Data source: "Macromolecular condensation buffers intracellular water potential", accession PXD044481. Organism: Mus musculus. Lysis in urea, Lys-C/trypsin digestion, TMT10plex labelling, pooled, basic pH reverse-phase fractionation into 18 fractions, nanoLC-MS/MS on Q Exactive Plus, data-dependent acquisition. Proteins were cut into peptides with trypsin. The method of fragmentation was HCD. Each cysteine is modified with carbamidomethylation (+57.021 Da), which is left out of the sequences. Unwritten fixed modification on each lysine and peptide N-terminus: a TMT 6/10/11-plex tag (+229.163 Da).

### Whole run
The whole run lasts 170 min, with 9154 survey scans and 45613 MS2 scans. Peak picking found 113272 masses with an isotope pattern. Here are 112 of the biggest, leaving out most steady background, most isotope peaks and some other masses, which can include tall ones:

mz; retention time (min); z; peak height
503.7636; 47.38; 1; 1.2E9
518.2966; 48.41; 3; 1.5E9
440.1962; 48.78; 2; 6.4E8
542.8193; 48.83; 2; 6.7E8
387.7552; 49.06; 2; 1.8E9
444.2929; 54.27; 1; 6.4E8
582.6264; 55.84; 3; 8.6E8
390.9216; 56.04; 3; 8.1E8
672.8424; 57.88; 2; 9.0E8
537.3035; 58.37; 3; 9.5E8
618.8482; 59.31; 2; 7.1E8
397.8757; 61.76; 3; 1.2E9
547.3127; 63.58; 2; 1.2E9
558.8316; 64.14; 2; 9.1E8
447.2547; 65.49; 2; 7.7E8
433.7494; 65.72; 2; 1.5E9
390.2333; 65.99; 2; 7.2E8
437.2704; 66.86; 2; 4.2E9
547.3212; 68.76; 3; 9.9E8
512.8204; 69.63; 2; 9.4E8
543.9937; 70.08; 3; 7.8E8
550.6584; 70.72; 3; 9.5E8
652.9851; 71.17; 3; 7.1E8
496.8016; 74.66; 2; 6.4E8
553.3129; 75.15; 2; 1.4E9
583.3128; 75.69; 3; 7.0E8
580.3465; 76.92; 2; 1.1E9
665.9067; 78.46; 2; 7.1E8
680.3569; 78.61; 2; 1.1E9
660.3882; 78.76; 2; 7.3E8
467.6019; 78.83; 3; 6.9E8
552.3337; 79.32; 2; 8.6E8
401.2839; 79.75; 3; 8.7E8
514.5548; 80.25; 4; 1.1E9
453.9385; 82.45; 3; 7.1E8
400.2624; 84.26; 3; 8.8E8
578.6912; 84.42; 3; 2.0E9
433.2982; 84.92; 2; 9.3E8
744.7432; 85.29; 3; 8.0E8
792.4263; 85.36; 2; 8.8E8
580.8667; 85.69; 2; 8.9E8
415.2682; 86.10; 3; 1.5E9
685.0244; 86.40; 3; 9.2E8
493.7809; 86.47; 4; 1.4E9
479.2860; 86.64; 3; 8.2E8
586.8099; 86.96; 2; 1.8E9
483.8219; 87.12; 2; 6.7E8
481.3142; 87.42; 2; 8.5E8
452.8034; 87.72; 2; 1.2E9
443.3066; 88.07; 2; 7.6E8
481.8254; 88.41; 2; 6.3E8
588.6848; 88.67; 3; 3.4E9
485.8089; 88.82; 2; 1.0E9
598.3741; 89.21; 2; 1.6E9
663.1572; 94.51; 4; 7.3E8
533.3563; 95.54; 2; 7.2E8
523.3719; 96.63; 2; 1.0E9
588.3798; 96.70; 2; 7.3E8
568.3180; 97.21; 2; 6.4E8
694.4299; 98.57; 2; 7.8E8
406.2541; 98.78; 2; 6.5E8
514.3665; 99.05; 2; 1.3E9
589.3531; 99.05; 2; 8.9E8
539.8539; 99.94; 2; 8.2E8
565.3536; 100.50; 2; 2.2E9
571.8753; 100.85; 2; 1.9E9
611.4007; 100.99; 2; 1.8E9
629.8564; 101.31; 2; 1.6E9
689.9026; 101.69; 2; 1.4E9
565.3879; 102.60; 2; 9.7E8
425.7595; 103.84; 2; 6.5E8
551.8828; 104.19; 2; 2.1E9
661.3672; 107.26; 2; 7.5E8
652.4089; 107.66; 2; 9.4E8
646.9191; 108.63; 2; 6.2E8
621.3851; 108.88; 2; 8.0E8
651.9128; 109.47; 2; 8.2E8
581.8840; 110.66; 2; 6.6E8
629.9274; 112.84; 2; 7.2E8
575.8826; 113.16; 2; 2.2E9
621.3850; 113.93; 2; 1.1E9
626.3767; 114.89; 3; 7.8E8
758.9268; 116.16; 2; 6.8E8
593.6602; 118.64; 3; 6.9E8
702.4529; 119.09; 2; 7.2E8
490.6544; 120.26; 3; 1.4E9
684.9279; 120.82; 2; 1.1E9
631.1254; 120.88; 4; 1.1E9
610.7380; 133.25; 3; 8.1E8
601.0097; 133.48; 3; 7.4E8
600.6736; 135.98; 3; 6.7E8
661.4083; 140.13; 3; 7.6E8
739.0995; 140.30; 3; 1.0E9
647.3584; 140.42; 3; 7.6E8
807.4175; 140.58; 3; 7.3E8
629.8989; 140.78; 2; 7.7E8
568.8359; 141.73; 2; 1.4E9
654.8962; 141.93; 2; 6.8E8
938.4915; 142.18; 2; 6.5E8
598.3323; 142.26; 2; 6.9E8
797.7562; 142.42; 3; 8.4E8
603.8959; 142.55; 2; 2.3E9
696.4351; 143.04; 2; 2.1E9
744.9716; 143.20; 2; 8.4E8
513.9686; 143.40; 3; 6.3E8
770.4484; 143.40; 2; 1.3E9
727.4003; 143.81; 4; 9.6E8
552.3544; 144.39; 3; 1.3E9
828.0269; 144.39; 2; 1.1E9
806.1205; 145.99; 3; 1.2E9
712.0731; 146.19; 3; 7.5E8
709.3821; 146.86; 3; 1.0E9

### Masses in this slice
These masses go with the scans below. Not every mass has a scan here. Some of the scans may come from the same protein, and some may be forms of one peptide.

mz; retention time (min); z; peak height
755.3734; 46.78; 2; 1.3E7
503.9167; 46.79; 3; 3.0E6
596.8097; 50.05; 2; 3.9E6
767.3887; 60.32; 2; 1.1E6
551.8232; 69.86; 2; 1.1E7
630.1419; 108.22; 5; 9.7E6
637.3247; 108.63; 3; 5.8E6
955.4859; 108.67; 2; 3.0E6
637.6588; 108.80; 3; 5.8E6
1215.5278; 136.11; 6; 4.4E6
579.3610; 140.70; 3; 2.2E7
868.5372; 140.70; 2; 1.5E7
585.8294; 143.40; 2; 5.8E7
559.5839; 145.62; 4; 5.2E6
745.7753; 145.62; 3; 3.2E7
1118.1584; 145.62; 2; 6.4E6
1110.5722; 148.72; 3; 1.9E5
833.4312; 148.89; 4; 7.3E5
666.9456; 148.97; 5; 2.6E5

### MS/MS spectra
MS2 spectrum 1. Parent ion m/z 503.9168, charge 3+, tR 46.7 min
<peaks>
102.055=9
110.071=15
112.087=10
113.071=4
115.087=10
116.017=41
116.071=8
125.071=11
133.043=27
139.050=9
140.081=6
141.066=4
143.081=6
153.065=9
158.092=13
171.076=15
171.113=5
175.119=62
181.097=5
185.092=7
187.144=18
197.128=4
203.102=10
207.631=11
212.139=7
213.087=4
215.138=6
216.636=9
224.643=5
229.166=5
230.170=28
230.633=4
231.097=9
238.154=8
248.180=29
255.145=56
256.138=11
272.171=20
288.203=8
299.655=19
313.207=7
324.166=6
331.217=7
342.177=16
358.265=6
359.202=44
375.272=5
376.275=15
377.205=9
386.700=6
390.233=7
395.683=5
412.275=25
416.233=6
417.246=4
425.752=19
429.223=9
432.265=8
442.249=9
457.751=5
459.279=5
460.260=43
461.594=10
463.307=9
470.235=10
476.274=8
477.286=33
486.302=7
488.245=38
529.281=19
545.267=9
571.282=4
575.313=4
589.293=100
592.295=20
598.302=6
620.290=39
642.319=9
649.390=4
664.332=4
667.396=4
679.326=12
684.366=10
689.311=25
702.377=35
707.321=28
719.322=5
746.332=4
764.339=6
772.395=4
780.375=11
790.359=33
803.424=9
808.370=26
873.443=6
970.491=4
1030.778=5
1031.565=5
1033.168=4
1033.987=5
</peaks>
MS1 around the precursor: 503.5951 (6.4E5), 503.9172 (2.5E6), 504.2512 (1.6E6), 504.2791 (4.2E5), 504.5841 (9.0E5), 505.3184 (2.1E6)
Peak assignments:
ion	m/z
y5	589.293
y1	175.119
y2-NH3	255.145
y3	359.202
b2	460.260
b3	620.290
y4	488.245
y6	702.377
b5-H2O	790.359
b4	707.321
cleaved tag	230.170
immonium C(cam)	133.043
b5	808.370
b4-H2O	689.311
y2	272.171
a3	592.295
int TL-CO	187.144
y3-NH3	342.177
y1-NH3	158.092
a4	679.326
a5	780.375
int TE-CO	203.102
y4-H2O	470.235
immonium R-NH3	112.087
y6-H2O	684.366
b2-H2O	442.249
y7	803.424
immonium E	102.055
int TE	231.097
a2	432.265
a1	331.217
int SP	185.092
int TL	215.138
int TE-H2O	213.087
int TL-H2O	197.128
y5-H2O	571.282
ID: ETCSTLTESPR - probable, 95%
Source protein: Enhancer of mRNA-decapping protein 4 (Edc4, Q3UJB9)

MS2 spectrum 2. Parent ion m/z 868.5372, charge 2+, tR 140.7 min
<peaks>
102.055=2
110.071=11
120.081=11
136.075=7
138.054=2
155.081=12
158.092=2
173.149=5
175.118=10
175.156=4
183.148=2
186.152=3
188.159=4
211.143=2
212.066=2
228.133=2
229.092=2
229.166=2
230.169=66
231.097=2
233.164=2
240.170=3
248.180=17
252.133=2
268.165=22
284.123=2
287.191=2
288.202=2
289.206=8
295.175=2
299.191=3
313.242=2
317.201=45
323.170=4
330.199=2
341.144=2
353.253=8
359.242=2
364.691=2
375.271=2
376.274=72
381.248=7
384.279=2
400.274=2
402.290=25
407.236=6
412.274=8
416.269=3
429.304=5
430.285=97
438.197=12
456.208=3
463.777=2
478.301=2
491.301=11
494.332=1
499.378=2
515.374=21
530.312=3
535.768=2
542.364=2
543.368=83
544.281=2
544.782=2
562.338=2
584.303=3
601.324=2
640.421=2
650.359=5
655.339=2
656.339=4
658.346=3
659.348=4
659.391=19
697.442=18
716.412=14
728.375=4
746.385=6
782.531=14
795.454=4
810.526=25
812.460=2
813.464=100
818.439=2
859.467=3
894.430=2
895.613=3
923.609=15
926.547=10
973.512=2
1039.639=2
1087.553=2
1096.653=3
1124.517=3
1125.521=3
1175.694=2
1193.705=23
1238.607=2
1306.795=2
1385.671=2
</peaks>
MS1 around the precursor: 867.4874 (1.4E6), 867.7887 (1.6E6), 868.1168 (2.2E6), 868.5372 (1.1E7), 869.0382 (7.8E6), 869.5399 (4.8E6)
Peak assignments:
ion	m/z
y6	813.464
b2	430.285
b3	543.368
y1	376.274
cleaved tag	230.169
b1	317.201
a2	402.290
b6	810.526
y10	1193.705
int LPG	268.165
a3	515.374
y4	659.391
b5	697.442
b7	923.609
y5	716.412
a6	782.531
int PG	155.081
int PGPAD	438.197
y2	491.301
y7	926.547
a1	289.206
b2-H2O	412.274
int LLPG	381.248
y6²⁺	407.236
y6-H2O	795.454
int PGPA	323.170
y9	1096.653
a7	895.613
int PAD	284.123
int PGP	252.133
int LP-CO	183.148
b4	640.421
int LP	211.143
y11	1306.795
int PGLLP	478.301
y3	562.338
y10-H2O	1175.694
y8	1039.639
y7²⁺	463.777
int GPAD	341.144
ID: SLLPGLLPGPADK - confident, 99%
Source protein: Enhancer of mRNA-decapping protein 4 (Edc4, Q3UJB9)

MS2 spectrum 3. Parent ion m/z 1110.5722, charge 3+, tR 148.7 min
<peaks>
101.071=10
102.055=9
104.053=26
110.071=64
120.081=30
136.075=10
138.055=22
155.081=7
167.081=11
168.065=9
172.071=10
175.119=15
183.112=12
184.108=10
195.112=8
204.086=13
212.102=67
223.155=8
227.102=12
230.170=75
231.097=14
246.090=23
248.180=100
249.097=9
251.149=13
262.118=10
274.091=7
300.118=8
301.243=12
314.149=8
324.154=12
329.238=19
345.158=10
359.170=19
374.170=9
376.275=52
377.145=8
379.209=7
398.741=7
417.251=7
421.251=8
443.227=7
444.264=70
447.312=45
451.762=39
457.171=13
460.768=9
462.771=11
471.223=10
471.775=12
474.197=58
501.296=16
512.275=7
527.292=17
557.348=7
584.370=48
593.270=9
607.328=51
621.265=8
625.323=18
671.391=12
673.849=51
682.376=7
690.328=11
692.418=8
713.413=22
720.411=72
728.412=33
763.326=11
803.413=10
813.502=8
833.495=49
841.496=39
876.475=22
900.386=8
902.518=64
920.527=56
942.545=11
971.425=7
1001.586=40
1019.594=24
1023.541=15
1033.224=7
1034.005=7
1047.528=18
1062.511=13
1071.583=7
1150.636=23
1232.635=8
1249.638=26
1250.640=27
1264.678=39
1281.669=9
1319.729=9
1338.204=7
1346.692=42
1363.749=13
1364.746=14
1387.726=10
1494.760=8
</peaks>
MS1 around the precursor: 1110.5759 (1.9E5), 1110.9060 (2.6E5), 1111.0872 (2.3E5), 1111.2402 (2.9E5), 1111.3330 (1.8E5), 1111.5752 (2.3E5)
Peak assignments:
ion	m/z
cleaved tag	230.170
b4	720.411
b2	444.264
int PN	212.102
immonium H	110.071
b6-H2O	902.518
int PNFD	474.197
b6	920.527
y1	376.275
y9²⁺	673.849
b3	607.328
b5	833.495
y3	584.370
y2	447.312
y9	1346.692
b7-H2O	1001.586
b9	1264.678
immonium F	120.081
y8+i	1250.640
immonium M	104.053
y8	1249.638
b7	1019.594
int MN	246.090
b8	1150.636
y5	876.475
y4	713.413
int PNF	359.170
b1	329.238
y8²⁺	625.323
y6	1023.541
b10+i	1364.746
b10	1363.749
int PE	227.102
a1	301.243
int PPE	324.154
int PPEFYE	763.326
int FPPE	471.223
int VMN	345.158
immonium Y	136.075
int PN-CO	184.108
int NF	262.118
immonium E	102.055
int PEF	374.170
a4	692.418
int PNFDF	621.265
int PP	195.112
int NFD	377.145
y6²⁺	512.275
ID: VDYILSVMNVPNFDFPPEFYEHAK - confident, 99%
Source protein: Guanine nucleotide-binding protein G(s) subunit alpha isoforms XLas (Gnas, Q6R0H7)

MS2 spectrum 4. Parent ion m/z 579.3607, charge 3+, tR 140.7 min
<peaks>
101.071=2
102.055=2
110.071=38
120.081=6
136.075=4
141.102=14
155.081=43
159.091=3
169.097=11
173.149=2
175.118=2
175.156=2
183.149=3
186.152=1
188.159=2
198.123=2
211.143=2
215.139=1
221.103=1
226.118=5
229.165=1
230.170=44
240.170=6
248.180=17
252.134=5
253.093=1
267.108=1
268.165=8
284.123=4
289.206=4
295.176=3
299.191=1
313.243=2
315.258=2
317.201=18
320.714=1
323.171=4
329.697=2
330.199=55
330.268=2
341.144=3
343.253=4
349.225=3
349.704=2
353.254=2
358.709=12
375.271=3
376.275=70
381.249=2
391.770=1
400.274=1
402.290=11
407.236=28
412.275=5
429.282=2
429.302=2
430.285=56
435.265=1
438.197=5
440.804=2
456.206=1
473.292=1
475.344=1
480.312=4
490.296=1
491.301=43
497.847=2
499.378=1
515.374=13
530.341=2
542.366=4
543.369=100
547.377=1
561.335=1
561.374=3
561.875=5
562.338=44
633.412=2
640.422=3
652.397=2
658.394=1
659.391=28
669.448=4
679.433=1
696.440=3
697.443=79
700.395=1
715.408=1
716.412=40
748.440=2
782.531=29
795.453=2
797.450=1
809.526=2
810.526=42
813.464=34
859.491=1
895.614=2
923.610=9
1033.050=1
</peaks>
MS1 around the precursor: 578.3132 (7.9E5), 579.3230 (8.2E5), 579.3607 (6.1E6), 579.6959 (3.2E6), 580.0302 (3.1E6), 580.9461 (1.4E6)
The same neutral mass as scan 2, at another charge and at about the same time. Recurring here: that scan's b7, y1, y2, y3, y4, y5, y6 and y6²⁺.
Peak assignments:
ion	m/z
b3	543.369
b5	697.443
y1	376.275
b2	430.285
y4²⁺	330.199
y3	562.338
cleaved tag	230.170
y2	491.301
int PG	155.081
b6	810.526
y5	716.412
y6	813.464
a6	782.531
y6²⁺	407.236
y4	659.391
b1	317.201
int PA-CO	141.102
a3	515.374
y5²⁺	358.709
a2	402.290
int PA	169.097
b7	923.610
int LPG	268.165
int PGPAD	438.197
int PGP	252.134
int GPA	226.118
b2-H2O	412.275
int PGPA	323.171
int PAD	284.123
a1	289.206
a5	669.448
int LP-CO	183.149
b4	640.422
int GPAD	341.144
int LP	211.143
a7	895.614
y5-H2O²⁺	349.704
y6-H2O	795.453
int LLPG	381.249
y2-H2O	473.292
b5-H2O	679.433
ID: SLLPGLLPGPADK - confident, 99%
Source protein: Enhancer of mRNA-decapping protein 4 (Edc4, Q3UJB9)

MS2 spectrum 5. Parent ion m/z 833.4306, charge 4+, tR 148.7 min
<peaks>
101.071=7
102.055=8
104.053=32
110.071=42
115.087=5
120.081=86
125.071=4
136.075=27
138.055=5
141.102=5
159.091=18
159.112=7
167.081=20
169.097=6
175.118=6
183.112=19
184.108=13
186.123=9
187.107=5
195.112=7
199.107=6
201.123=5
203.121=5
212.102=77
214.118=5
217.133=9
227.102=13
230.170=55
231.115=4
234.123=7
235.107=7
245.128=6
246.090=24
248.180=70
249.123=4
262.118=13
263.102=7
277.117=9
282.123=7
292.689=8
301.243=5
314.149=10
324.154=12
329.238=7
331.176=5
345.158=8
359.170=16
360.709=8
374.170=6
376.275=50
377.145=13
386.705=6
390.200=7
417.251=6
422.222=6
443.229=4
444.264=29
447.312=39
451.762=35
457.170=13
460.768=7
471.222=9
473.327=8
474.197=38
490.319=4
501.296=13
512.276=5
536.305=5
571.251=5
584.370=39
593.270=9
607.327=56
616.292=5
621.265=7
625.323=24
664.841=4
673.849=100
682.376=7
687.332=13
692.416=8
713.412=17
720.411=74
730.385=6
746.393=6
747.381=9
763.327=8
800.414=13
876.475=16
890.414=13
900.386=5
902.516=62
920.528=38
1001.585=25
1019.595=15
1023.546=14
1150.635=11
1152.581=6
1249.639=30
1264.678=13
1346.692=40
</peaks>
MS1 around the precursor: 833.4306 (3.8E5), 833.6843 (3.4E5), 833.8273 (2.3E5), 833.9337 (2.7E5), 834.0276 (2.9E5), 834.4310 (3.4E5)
Peak assignments:
ion	m/z
y9²⁺	673.849
immonium F	120.081
int PN	212.102
b4	720.411
b6-H2O	902.516
b3	607.327
cleaved tag	230.170
y1	376.275
immonium H	110.071
y9	1346.692
y3	584.370
y2	447.312
int PNFD	474.197
b6	920.528
immonium M	104.053
y8	1249.639
b2	444.264
immonium Y	136.075
b7-H2O	1001.585
y8²⁺	625.323
int MN	246.090
int LS-H2O	183.112
y4	713.412
y5	876.475
int PNF	359.170
b7	1019.595
y6	1023.546
int NF	262.118
int PE	227.102
b9	1264.678
int NFD	377.145
int PN-CO	184.108
int PPE	324.154
b8	1150.635
int FP-CO	217.133
int NV-CO	186.123
int EF	277.117
int FPPE	471.222
y10²⁺	747.381
int PPEFYE	763.327
int VMN	345.158
a4	692.416
immonium E	102.055
y3²⁺	292.689
int PNFDF	621.265
int FD-CO	235.107
int FD	263.102
int PP	195.112
int SV-CO	159.112
int NF-CO	234.123
b1	329.238
int SV-H2O	169.097
y7	1152.581
int FP	245.128
int PE-CO	199.107
int PEF	374.170
y6²⁺	512.276
a1	301.243
int LS	201.123
int SV	187.107
int VM-CO	203.121
int NV	214.118
int EF-CO	249.123
int VM	231.115
y9-H2O²⁺	664.841
ID: VDYILSVMNVPNFDFPPEFYEHAK via the M+1 peak - confident, 98%
Source protein: Guanine nucleotide-binding protein G(s) subunit alpha isoforms XLas (Gnas, Q6R0H7)

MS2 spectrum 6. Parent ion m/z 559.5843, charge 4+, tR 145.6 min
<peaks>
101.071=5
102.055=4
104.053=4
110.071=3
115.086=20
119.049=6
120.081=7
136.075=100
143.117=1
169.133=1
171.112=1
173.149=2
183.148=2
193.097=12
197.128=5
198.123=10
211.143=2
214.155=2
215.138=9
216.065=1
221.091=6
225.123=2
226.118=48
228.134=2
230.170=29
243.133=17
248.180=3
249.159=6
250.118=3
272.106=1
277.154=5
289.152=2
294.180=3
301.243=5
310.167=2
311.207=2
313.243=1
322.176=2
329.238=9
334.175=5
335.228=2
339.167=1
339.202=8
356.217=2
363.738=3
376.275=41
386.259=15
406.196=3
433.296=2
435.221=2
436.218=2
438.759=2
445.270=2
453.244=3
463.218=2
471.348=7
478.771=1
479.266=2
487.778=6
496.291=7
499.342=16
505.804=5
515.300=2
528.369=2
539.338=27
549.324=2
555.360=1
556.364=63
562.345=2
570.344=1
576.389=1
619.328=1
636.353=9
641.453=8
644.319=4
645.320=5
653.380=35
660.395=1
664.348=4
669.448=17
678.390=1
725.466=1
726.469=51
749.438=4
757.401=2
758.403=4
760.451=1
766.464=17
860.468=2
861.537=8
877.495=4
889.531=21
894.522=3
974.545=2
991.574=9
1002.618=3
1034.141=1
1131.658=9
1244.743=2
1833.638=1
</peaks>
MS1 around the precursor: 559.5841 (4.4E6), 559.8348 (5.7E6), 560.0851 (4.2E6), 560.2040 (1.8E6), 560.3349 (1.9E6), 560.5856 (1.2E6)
Peak assignments:
ion	m/z
immonium Y	136.075
b4	556.364
b6	726.469
int PQ	226.118
y1	376.275
y3	653.380
cleaved tag	230.170
y2	539.338
b7	889.531
y4	766.464
b5	669.448
int LE	243.133
b3	499.342
b2	386.259
int GY-CO	193.097
int PQ-CO	198.123
int LE-CO	215.138
y6	991.574
b9	1131.658
y3-NH3	636.353
b1	329.238
int LPQ	339.202
a7	861.537
a5	641.453
y6²⁺	496.291
a3	471.348
int YL-CO	249.159
int GY	221.091
y6-NH3²⁺	487.778
immonium Q	101.071
int YL	277.154
a1	301.243
int LGY	334.175
y5-NH3	877.495
immonium E	102.055
y4-NH3	749.438
b8	1002.618
int YLE	406.196
y5	894.522
int PQIN	453.244
int IN	228.134
int LEL	356.217
int GYLE	463.218
a4	528.369
b10	1244.743
int LP-CO	183.148
int LE-H2O	225.123
int LP	211.143
y6-NH3	974.545
int GL-CO	143.117
int GL	171.112
ID: VGLGLGYLELPQINYK - confident, 99%
Source protein: Protein flightless-1 homolog (Flii, Q9JJ28)

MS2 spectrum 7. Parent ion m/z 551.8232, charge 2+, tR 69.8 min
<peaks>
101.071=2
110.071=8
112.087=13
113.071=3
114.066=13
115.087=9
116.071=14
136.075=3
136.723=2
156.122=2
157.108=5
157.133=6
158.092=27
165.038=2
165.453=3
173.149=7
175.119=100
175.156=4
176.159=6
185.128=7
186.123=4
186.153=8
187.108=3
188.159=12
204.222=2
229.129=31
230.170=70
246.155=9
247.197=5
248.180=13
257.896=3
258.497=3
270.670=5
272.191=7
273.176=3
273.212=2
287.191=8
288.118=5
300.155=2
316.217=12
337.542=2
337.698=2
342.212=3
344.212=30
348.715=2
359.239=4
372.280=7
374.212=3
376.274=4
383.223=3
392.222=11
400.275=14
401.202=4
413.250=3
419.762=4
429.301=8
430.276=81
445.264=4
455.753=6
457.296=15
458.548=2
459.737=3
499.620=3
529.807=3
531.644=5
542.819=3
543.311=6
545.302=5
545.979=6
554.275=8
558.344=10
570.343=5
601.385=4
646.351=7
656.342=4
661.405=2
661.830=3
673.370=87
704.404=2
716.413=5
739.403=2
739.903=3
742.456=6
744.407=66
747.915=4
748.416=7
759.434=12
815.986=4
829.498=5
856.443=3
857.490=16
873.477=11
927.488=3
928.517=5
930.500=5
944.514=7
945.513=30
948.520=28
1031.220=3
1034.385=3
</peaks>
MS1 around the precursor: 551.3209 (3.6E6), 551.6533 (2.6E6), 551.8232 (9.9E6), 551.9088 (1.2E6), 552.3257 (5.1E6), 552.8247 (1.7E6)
Peak assignments:
ion	m/z
y1	175.119
b4	673.370
y4	430.276
cleaved tag	230.170
b5	744.407
y2-NH3	229.129
b1	344.212
y1-NH3	158.092
b6	857.490
b2	457.296
immonium R-NH3	112.087
y7	759.434
a1	316.217
b3	558.344
y2	246.155
a2	429.301
int AI	185.128
y6	646.351
int AI-CO	157.133
prec-NH3²⁺	543.311
a6	829.498
int TDA	288.118
a5	716.413
y1-H2O	157.108
y5	545.302
int LTDA	401.202
y3	359.239
b4-NH3	656.342
y3-NH3	342.212
y4-NH3	413.250
prec-H2O²⁺	542.819
int DAI	300.155
ID: NLTDAIAR - confident, 99%
Source protein: Enhancer of mRNA-decapping protein 4 (Edc4, Q3UJB9)

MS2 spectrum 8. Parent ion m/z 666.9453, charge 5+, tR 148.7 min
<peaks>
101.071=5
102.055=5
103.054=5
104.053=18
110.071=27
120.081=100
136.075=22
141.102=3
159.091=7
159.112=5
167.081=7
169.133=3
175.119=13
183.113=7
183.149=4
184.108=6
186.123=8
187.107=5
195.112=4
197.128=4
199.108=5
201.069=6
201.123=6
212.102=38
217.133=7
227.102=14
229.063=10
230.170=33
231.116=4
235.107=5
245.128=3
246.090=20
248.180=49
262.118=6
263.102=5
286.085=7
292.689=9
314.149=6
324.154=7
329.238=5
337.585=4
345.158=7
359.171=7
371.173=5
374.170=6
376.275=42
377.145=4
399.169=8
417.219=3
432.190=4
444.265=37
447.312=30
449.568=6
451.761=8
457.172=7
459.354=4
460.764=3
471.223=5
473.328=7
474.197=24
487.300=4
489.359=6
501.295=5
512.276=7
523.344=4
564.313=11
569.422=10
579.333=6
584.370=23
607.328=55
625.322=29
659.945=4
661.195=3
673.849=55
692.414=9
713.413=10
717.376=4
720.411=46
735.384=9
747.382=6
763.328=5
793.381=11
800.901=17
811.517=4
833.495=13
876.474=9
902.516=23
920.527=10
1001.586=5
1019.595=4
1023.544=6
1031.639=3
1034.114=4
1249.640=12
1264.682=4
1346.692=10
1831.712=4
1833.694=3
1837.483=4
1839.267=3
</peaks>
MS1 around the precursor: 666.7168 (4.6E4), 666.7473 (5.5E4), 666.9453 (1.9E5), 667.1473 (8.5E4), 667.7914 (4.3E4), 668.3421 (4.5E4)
Peak assignments:
ion	m/z
immonium F	120.081
b3	607.328
y9²⁺	673.849
b4	720.411
y1	376.275
int PN	212.102
b2	444.265
cleaved tag	230.170
y2	447.312
y8²⁺	625.322
immonium H	110.071
int PNFD	474.197
b6-H2O	902.516
y3	584.370
immonium Y	136.075
int MN	246.090
immonium M	104.053
int PE	227.102
b5	833.495
y8	1249.640
y9	1346.692
y4	713.413
b6	920.527
y5	876.474
a4	692.414
y3²⁺	292.689
int LS-H2O	183.113
int VMN	345.158
int PPE	324.154
int FP-CO	217.133
y6²⁺	512.276
int PNF	359.171
int NF	262.118
a3	579.333
y6	1023.544
int LS	201.123
y9³⁺	449.568
int PN-CO	184.108
y10²⁺	747.382
int PEF	374.170
int SV	187.107
int SV-CO	159.112
int FD-CO	235.107
immonium E	102.055
b7-H2O	1001.586
int PE-CO	199.108
int FD	263.102
int FPPE	471.223
b1	329.238
int PPEFYE	763.328
b9	1264.682
int NFD	377.145
int VP	197.128
int VM	231.116
int PP	195.112
b7	1019.595
int SVMN	432.190
int VP-CO	169.133
y8³⁺	417.219
int FP	245.128
ID: VDYILSVMNVPNFDFPPEFYEHAK via the M+1 peak - confident, 98%
Source protein: Guanine nucleotide-binding protein G(s) subunit alpha isoforms XLas (Gnas, Q6R0H7)

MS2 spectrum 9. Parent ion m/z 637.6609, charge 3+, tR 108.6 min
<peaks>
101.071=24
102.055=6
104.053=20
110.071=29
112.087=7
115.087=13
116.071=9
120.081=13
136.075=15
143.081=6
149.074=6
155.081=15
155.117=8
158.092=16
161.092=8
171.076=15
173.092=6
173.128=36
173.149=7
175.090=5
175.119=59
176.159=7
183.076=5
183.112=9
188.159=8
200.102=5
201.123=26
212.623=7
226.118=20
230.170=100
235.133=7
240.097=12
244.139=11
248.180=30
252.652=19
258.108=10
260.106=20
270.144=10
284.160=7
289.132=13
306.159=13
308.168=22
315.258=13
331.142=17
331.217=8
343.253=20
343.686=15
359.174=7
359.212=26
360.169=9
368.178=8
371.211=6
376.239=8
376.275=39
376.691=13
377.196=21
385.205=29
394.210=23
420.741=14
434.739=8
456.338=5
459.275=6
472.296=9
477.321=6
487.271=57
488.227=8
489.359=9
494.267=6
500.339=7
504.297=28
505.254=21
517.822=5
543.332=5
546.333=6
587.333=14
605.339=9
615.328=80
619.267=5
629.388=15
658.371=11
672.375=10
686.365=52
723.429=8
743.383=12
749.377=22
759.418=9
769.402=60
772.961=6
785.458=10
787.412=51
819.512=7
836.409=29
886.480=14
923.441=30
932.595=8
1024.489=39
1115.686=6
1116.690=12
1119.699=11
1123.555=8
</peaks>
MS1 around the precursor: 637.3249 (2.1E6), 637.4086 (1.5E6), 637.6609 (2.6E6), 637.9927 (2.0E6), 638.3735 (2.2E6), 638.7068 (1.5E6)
Peak assignments:
ion	m/z
cleaved tag	230.170
b3	615.328
b5-H2O	769.402
y1	175.119
b2	487.271
b4	686.365
b5	787.412
y9	1024.489
int TV-CO	173.128
y8	923.441
y7	836.409
b1	359.212
int TV	201.123
immonium Q	101.071
y6	749.377
y3	377.196
y4	505.254
immonium M	104.053
int MQ	260.106
int MQA	331.142
y1-NH3	158.092
int AT-H2O	155.081
a3	587.333
b6	886.480
y2-NH3	289.132
y2	306.159
a4	658.371
a5	759.418
y3-NH3	360.169
int TV-H2O	183.112
y4-NH3	488.227
a1	331.217
y10	1123.555
immonium R-NH3	112.087
int AT	173.092
a2	459.275
immonium E	102.055
y5-NH3	619.267
int QA	200.102
ID: EQQATVTSSIMQAMR via the M+1 peak - confident, 99%
Source protein: Enhancer of mRNA-decapping protein 4 (Edc4, Q3UJB9)

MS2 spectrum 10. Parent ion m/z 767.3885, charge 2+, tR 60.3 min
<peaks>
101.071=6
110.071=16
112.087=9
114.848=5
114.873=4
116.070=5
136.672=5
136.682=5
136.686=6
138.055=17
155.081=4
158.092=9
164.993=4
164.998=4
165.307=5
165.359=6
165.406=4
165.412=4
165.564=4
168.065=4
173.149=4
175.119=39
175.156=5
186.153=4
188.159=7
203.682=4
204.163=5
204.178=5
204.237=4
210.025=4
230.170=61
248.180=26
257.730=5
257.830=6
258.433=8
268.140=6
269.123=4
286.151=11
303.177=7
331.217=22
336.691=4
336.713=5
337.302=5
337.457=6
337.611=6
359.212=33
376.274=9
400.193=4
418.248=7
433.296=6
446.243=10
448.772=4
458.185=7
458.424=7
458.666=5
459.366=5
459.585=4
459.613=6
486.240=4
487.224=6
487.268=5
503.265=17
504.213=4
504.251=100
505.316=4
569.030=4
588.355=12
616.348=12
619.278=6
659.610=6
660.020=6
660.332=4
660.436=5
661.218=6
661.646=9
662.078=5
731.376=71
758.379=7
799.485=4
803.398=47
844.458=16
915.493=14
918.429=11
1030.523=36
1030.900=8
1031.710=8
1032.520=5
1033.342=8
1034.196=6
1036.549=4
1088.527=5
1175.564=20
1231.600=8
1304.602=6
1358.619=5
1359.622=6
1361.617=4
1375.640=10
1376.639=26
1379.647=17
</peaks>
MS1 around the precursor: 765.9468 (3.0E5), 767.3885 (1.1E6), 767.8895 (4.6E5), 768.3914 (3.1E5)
Peak assignments:
ion	m/z
y4	504.251
b5	731.376
cleaved tag	230.170
y7	803.398
y1	175.119
b8	1030.523
b1	359.212
a1	331.217
y11	1175.564
b3	503.265
b6	844.458
b7	915.493
b4	616.348
a4	588.355
y8	918.429
y2-NH3	286.151
b2	446.243
y1-NH3	158.092
immonium R-NH3	112.087
b10	1231.600
y2	303.177
a2	418.248
prec-H2O²⁺	758.379
y5	619.278
immonium Q	101.071
y4-NH3	487.224
y10	1088.527
y4-H2O	486.240
y3-NH3	400.193
ID: ESGIDLADSNQR - confident, 99%
Source protein: Vascular endothelial growth factor receptor 3 (Flt4, P35917)

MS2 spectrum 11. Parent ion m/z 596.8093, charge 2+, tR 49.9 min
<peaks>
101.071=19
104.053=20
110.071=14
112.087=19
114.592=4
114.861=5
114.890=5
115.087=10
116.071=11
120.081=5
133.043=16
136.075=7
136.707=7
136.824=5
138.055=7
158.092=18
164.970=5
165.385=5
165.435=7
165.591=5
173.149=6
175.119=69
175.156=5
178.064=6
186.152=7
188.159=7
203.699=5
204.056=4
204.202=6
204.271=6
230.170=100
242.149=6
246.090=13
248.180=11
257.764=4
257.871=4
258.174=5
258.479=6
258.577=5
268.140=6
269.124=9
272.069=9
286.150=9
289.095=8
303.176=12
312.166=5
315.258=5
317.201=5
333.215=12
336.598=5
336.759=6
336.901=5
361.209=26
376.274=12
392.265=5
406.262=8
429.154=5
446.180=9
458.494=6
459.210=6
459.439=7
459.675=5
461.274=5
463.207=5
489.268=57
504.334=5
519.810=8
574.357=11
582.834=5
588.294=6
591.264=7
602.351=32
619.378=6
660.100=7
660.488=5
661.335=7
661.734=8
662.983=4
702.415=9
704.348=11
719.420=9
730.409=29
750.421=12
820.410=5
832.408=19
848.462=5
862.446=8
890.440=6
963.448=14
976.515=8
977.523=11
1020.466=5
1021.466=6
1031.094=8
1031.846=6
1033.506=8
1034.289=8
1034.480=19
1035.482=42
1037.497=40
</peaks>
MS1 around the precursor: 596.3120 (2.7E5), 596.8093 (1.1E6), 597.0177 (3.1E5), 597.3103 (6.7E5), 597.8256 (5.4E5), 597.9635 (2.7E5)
Peak assignments:
ion	m/z
cleaved tag	230.170
y1	175.119
b2	489.268
b3	602.351
b4	730.409
b1	361.209
immonium M	104.053
y6	832.408
immonium Q	101.071
immonium R-NH3	112.087
y1-NH3	158.092
immonium C(cam)	133.043
a1	333.215
y2	303.176
a3	574.357
y5	704.348
y3-NH3	446.180
a4	702.415
y2-NH3	286.150
a5	862.446
y4	591.264
b5	890.440
prec-NH3²⁺	588.294
a2	461.274
y3	463.207
ID: MQLQCQR - confident, 99%
Source protein: Scaffold attachment factor B2 (Safb2, Q80YR5)

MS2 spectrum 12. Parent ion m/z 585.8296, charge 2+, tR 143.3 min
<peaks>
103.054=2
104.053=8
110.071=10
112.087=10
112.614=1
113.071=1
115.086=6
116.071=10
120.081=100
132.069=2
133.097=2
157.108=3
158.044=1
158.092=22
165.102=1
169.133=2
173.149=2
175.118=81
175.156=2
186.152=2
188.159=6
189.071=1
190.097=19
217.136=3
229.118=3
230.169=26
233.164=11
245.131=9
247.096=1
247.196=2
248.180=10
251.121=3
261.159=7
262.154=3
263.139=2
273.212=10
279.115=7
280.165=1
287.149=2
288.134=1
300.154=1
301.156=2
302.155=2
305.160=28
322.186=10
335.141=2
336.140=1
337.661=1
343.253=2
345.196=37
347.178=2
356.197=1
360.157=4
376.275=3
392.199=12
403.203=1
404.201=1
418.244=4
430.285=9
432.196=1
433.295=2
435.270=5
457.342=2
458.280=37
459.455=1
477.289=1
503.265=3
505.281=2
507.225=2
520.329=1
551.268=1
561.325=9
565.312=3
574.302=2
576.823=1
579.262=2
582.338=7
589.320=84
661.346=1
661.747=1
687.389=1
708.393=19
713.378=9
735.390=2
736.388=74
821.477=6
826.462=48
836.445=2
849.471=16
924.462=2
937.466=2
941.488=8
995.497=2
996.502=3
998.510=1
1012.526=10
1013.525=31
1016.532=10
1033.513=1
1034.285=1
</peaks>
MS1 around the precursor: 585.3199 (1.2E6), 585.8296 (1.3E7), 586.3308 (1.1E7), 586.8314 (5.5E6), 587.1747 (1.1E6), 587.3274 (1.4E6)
Peak assignments:
ion	m/z
immonium F	120.081
b3	589.320
y1	175.118
b4	736.388
y6	826.462
b2	458.280
b1	345.196
y2-NH3	305.160
cleaved tag	230.169
y1-NH3	158.092
a4	708.393
b5	849.471
int LMF	392.199
int FI-CO	233.164
immonium R-NH3	112.087
y2	322.186
a2	430.285
int LM	245.131
a3	561.325
y5	713.378
immonium M	104.053
int FI	261.159
y4	582.338
int MF	279.115
a5	821.477
y3	435.270
y3-NH3	418.244
y4-NH3	565.312
y1-H2O	157.108
int LM-CO	217.136
int MF-CO	251.121
int LMFI	505.281
prec-H2O²⁺	576.823
ID: DLMFIFR - likely, 80%; DIMFLFR - unlikely, 20%
Source protein: Collagenase 3 (Mmp13, P33435) (or a close relative)

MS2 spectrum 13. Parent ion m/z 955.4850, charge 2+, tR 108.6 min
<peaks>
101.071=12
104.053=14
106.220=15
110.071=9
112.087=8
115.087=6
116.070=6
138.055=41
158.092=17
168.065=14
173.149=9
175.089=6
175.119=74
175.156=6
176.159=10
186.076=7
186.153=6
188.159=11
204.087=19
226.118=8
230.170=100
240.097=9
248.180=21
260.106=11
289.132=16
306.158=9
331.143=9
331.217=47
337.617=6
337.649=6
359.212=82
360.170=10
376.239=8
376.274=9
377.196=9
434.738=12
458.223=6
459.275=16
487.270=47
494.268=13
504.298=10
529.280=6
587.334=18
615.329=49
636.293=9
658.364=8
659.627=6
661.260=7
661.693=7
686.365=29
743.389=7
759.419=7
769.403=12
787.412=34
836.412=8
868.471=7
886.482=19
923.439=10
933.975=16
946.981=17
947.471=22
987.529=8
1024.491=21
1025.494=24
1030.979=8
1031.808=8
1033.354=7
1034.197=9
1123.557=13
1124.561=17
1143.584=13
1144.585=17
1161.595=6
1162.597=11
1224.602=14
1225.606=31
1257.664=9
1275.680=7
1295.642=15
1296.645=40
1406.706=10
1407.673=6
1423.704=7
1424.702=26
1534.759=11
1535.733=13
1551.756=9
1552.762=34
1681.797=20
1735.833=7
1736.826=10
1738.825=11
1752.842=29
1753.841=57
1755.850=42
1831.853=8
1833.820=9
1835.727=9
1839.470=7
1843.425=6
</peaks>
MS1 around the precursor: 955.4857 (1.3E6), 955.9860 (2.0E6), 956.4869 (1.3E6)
Peak assignments:
ion	m/z
cleaved tag	230.170
b1	359.212
y1	175.119
b3	615.329
a1	331.217
b2	487.270
b5	787.412
b4	686.365
y9+i	1025.494
y9	1024.491
b6	886.482
a3	587.334
b9-H2O+i	1144.585
y1-NH3	158.092
y10+i	1124.561
a2	459.275
y2-NH3	289.132
y12	1295.642
y11	1224.602
immonium M	104.053
y10	1123.557
b9-H2O	1143.584
b5-H2O	769.403
immonium Q	101.071
int MQ	260.106
y3-NH3	360.170
y8	923.439
y3	377.196
y14	1551.756
int MQA	331.143
y5	636.293
y2	306.158
b7	987.529
immonium R-NH3	112.087
y7	836.412
b6-H2O	868.471
a5	759.419
y13	1423.704
b9	1161.595
ID: EQQATVTSSIMQAMR - confident, 99%
Source protein: Enhancer of mRNA-decapping protein 4 (Edc4, Q3UJB9)

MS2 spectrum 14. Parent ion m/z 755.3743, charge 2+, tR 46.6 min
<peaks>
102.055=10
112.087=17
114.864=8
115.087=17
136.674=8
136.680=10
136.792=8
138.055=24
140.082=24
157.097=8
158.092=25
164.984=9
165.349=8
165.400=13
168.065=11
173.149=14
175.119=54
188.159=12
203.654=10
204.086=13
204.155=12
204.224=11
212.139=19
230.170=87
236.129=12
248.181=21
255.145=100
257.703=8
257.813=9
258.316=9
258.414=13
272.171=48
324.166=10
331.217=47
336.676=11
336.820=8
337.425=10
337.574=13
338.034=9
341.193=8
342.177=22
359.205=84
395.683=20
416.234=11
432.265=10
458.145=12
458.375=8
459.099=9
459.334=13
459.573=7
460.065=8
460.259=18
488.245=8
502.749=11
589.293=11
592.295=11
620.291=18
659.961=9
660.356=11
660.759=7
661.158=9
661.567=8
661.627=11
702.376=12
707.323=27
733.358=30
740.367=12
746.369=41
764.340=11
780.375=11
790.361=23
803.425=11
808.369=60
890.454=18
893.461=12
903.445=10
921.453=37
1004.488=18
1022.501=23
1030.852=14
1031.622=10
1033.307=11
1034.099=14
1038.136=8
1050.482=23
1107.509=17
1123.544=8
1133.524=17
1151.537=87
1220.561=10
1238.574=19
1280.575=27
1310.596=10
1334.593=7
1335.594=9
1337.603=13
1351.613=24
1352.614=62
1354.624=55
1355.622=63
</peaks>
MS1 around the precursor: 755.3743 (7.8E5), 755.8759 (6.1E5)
The same neutral mass as scan 1, in a different charge state and at about the same time. Recurring here: that scan's b5, y1, y2, y3, y4, y5, y6 and y7.
Peak assignments:
ion	m/z
y2-NH3	255.145
cleaved tag	230.170
b8	1151.537
y3	359.205
b5	808.369
y1	175.119
y2	272.171
a1	331.217
prec-H2O²⁺	746.369
b6	921.453
b4	707.323
y1-NH3	158.092
b5-H2O	790.361
b7	1022.501
y9	1050.482
y3-NH3	342.177
b9	1238.574
b2	460.259
b3	620.291
y8	890.454
b7-H2O	1004.488
immonium R-NH3	112.087
b8-H2O	1133.524
a6	893.461
y6	702.376
y5	589.293
a3	592.295
y7	803.425
a5	780.375
b6-H2O	903.445
a2	432.265
immonium E	102.055
b9-H2O	1220.561
y3-H2O	341.193
y4	488.245
a8	1123.544
ID: ETCSTLTESPR - confident, 99%
Source protein: Enhancer of mRNA-decapping protein 4 (Edc4, Q3UJB9)

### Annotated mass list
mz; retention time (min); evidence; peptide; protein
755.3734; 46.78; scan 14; ETCSTLTESPR; Edc4
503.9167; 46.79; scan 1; ETCSTLTESPR; Edc4
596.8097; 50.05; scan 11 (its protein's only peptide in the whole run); MQLQCQR; Safb2 (rests on one peptide)
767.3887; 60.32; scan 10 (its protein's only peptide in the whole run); ESGIDLADSNQR; Flt4 (rests on one peptide)
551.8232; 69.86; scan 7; NLTDAIAR; Edc4
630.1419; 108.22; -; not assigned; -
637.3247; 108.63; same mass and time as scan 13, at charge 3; EQQATVTSSIMQAMR; Edc4
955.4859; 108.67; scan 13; EQQATVTSSIMQAMR; Edc4
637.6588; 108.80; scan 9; EQQATVTSSIMQAMR via the M+1 peak; Edc4
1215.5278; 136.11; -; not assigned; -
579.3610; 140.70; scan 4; SLLPGLLPGPADK; Edc4
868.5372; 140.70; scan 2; SLLPGLLPGPADK; Edc4
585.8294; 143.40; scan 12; DLMFIFR (I or L uncertain); Mmp13 (or a close relative)
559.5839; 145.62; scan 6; VGLGLGYLELPQINYK; Flii
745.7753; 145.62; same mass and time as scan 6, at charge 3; VGLGLGYLELPQINYK; Flii
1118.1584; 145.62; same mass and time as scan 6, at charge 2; VGLGLGYLELPQINYK; Flii
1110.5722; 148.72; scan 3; VDYILSVMNVPNFDFPPEFYEHAK; Gnas
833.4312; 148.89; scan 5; VDYILSVMNVPNFDFPPEFYEHAK via the M+1 peak; Gnas
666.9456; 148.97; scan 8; VDYILSVMNVPNFDFPPEFYEHAK via the M+1 peak; Gnas

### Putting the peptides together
- Scans 1, 2, 4, 7, 9, 13 and 14: 4 peptides of Enhancer of mRNA-decapping protein 4 (Edc4, Q3UJB9). These scans cover residues 683-695, 841-851, 1098-1105 and 1238-1252 of its 1406 residues.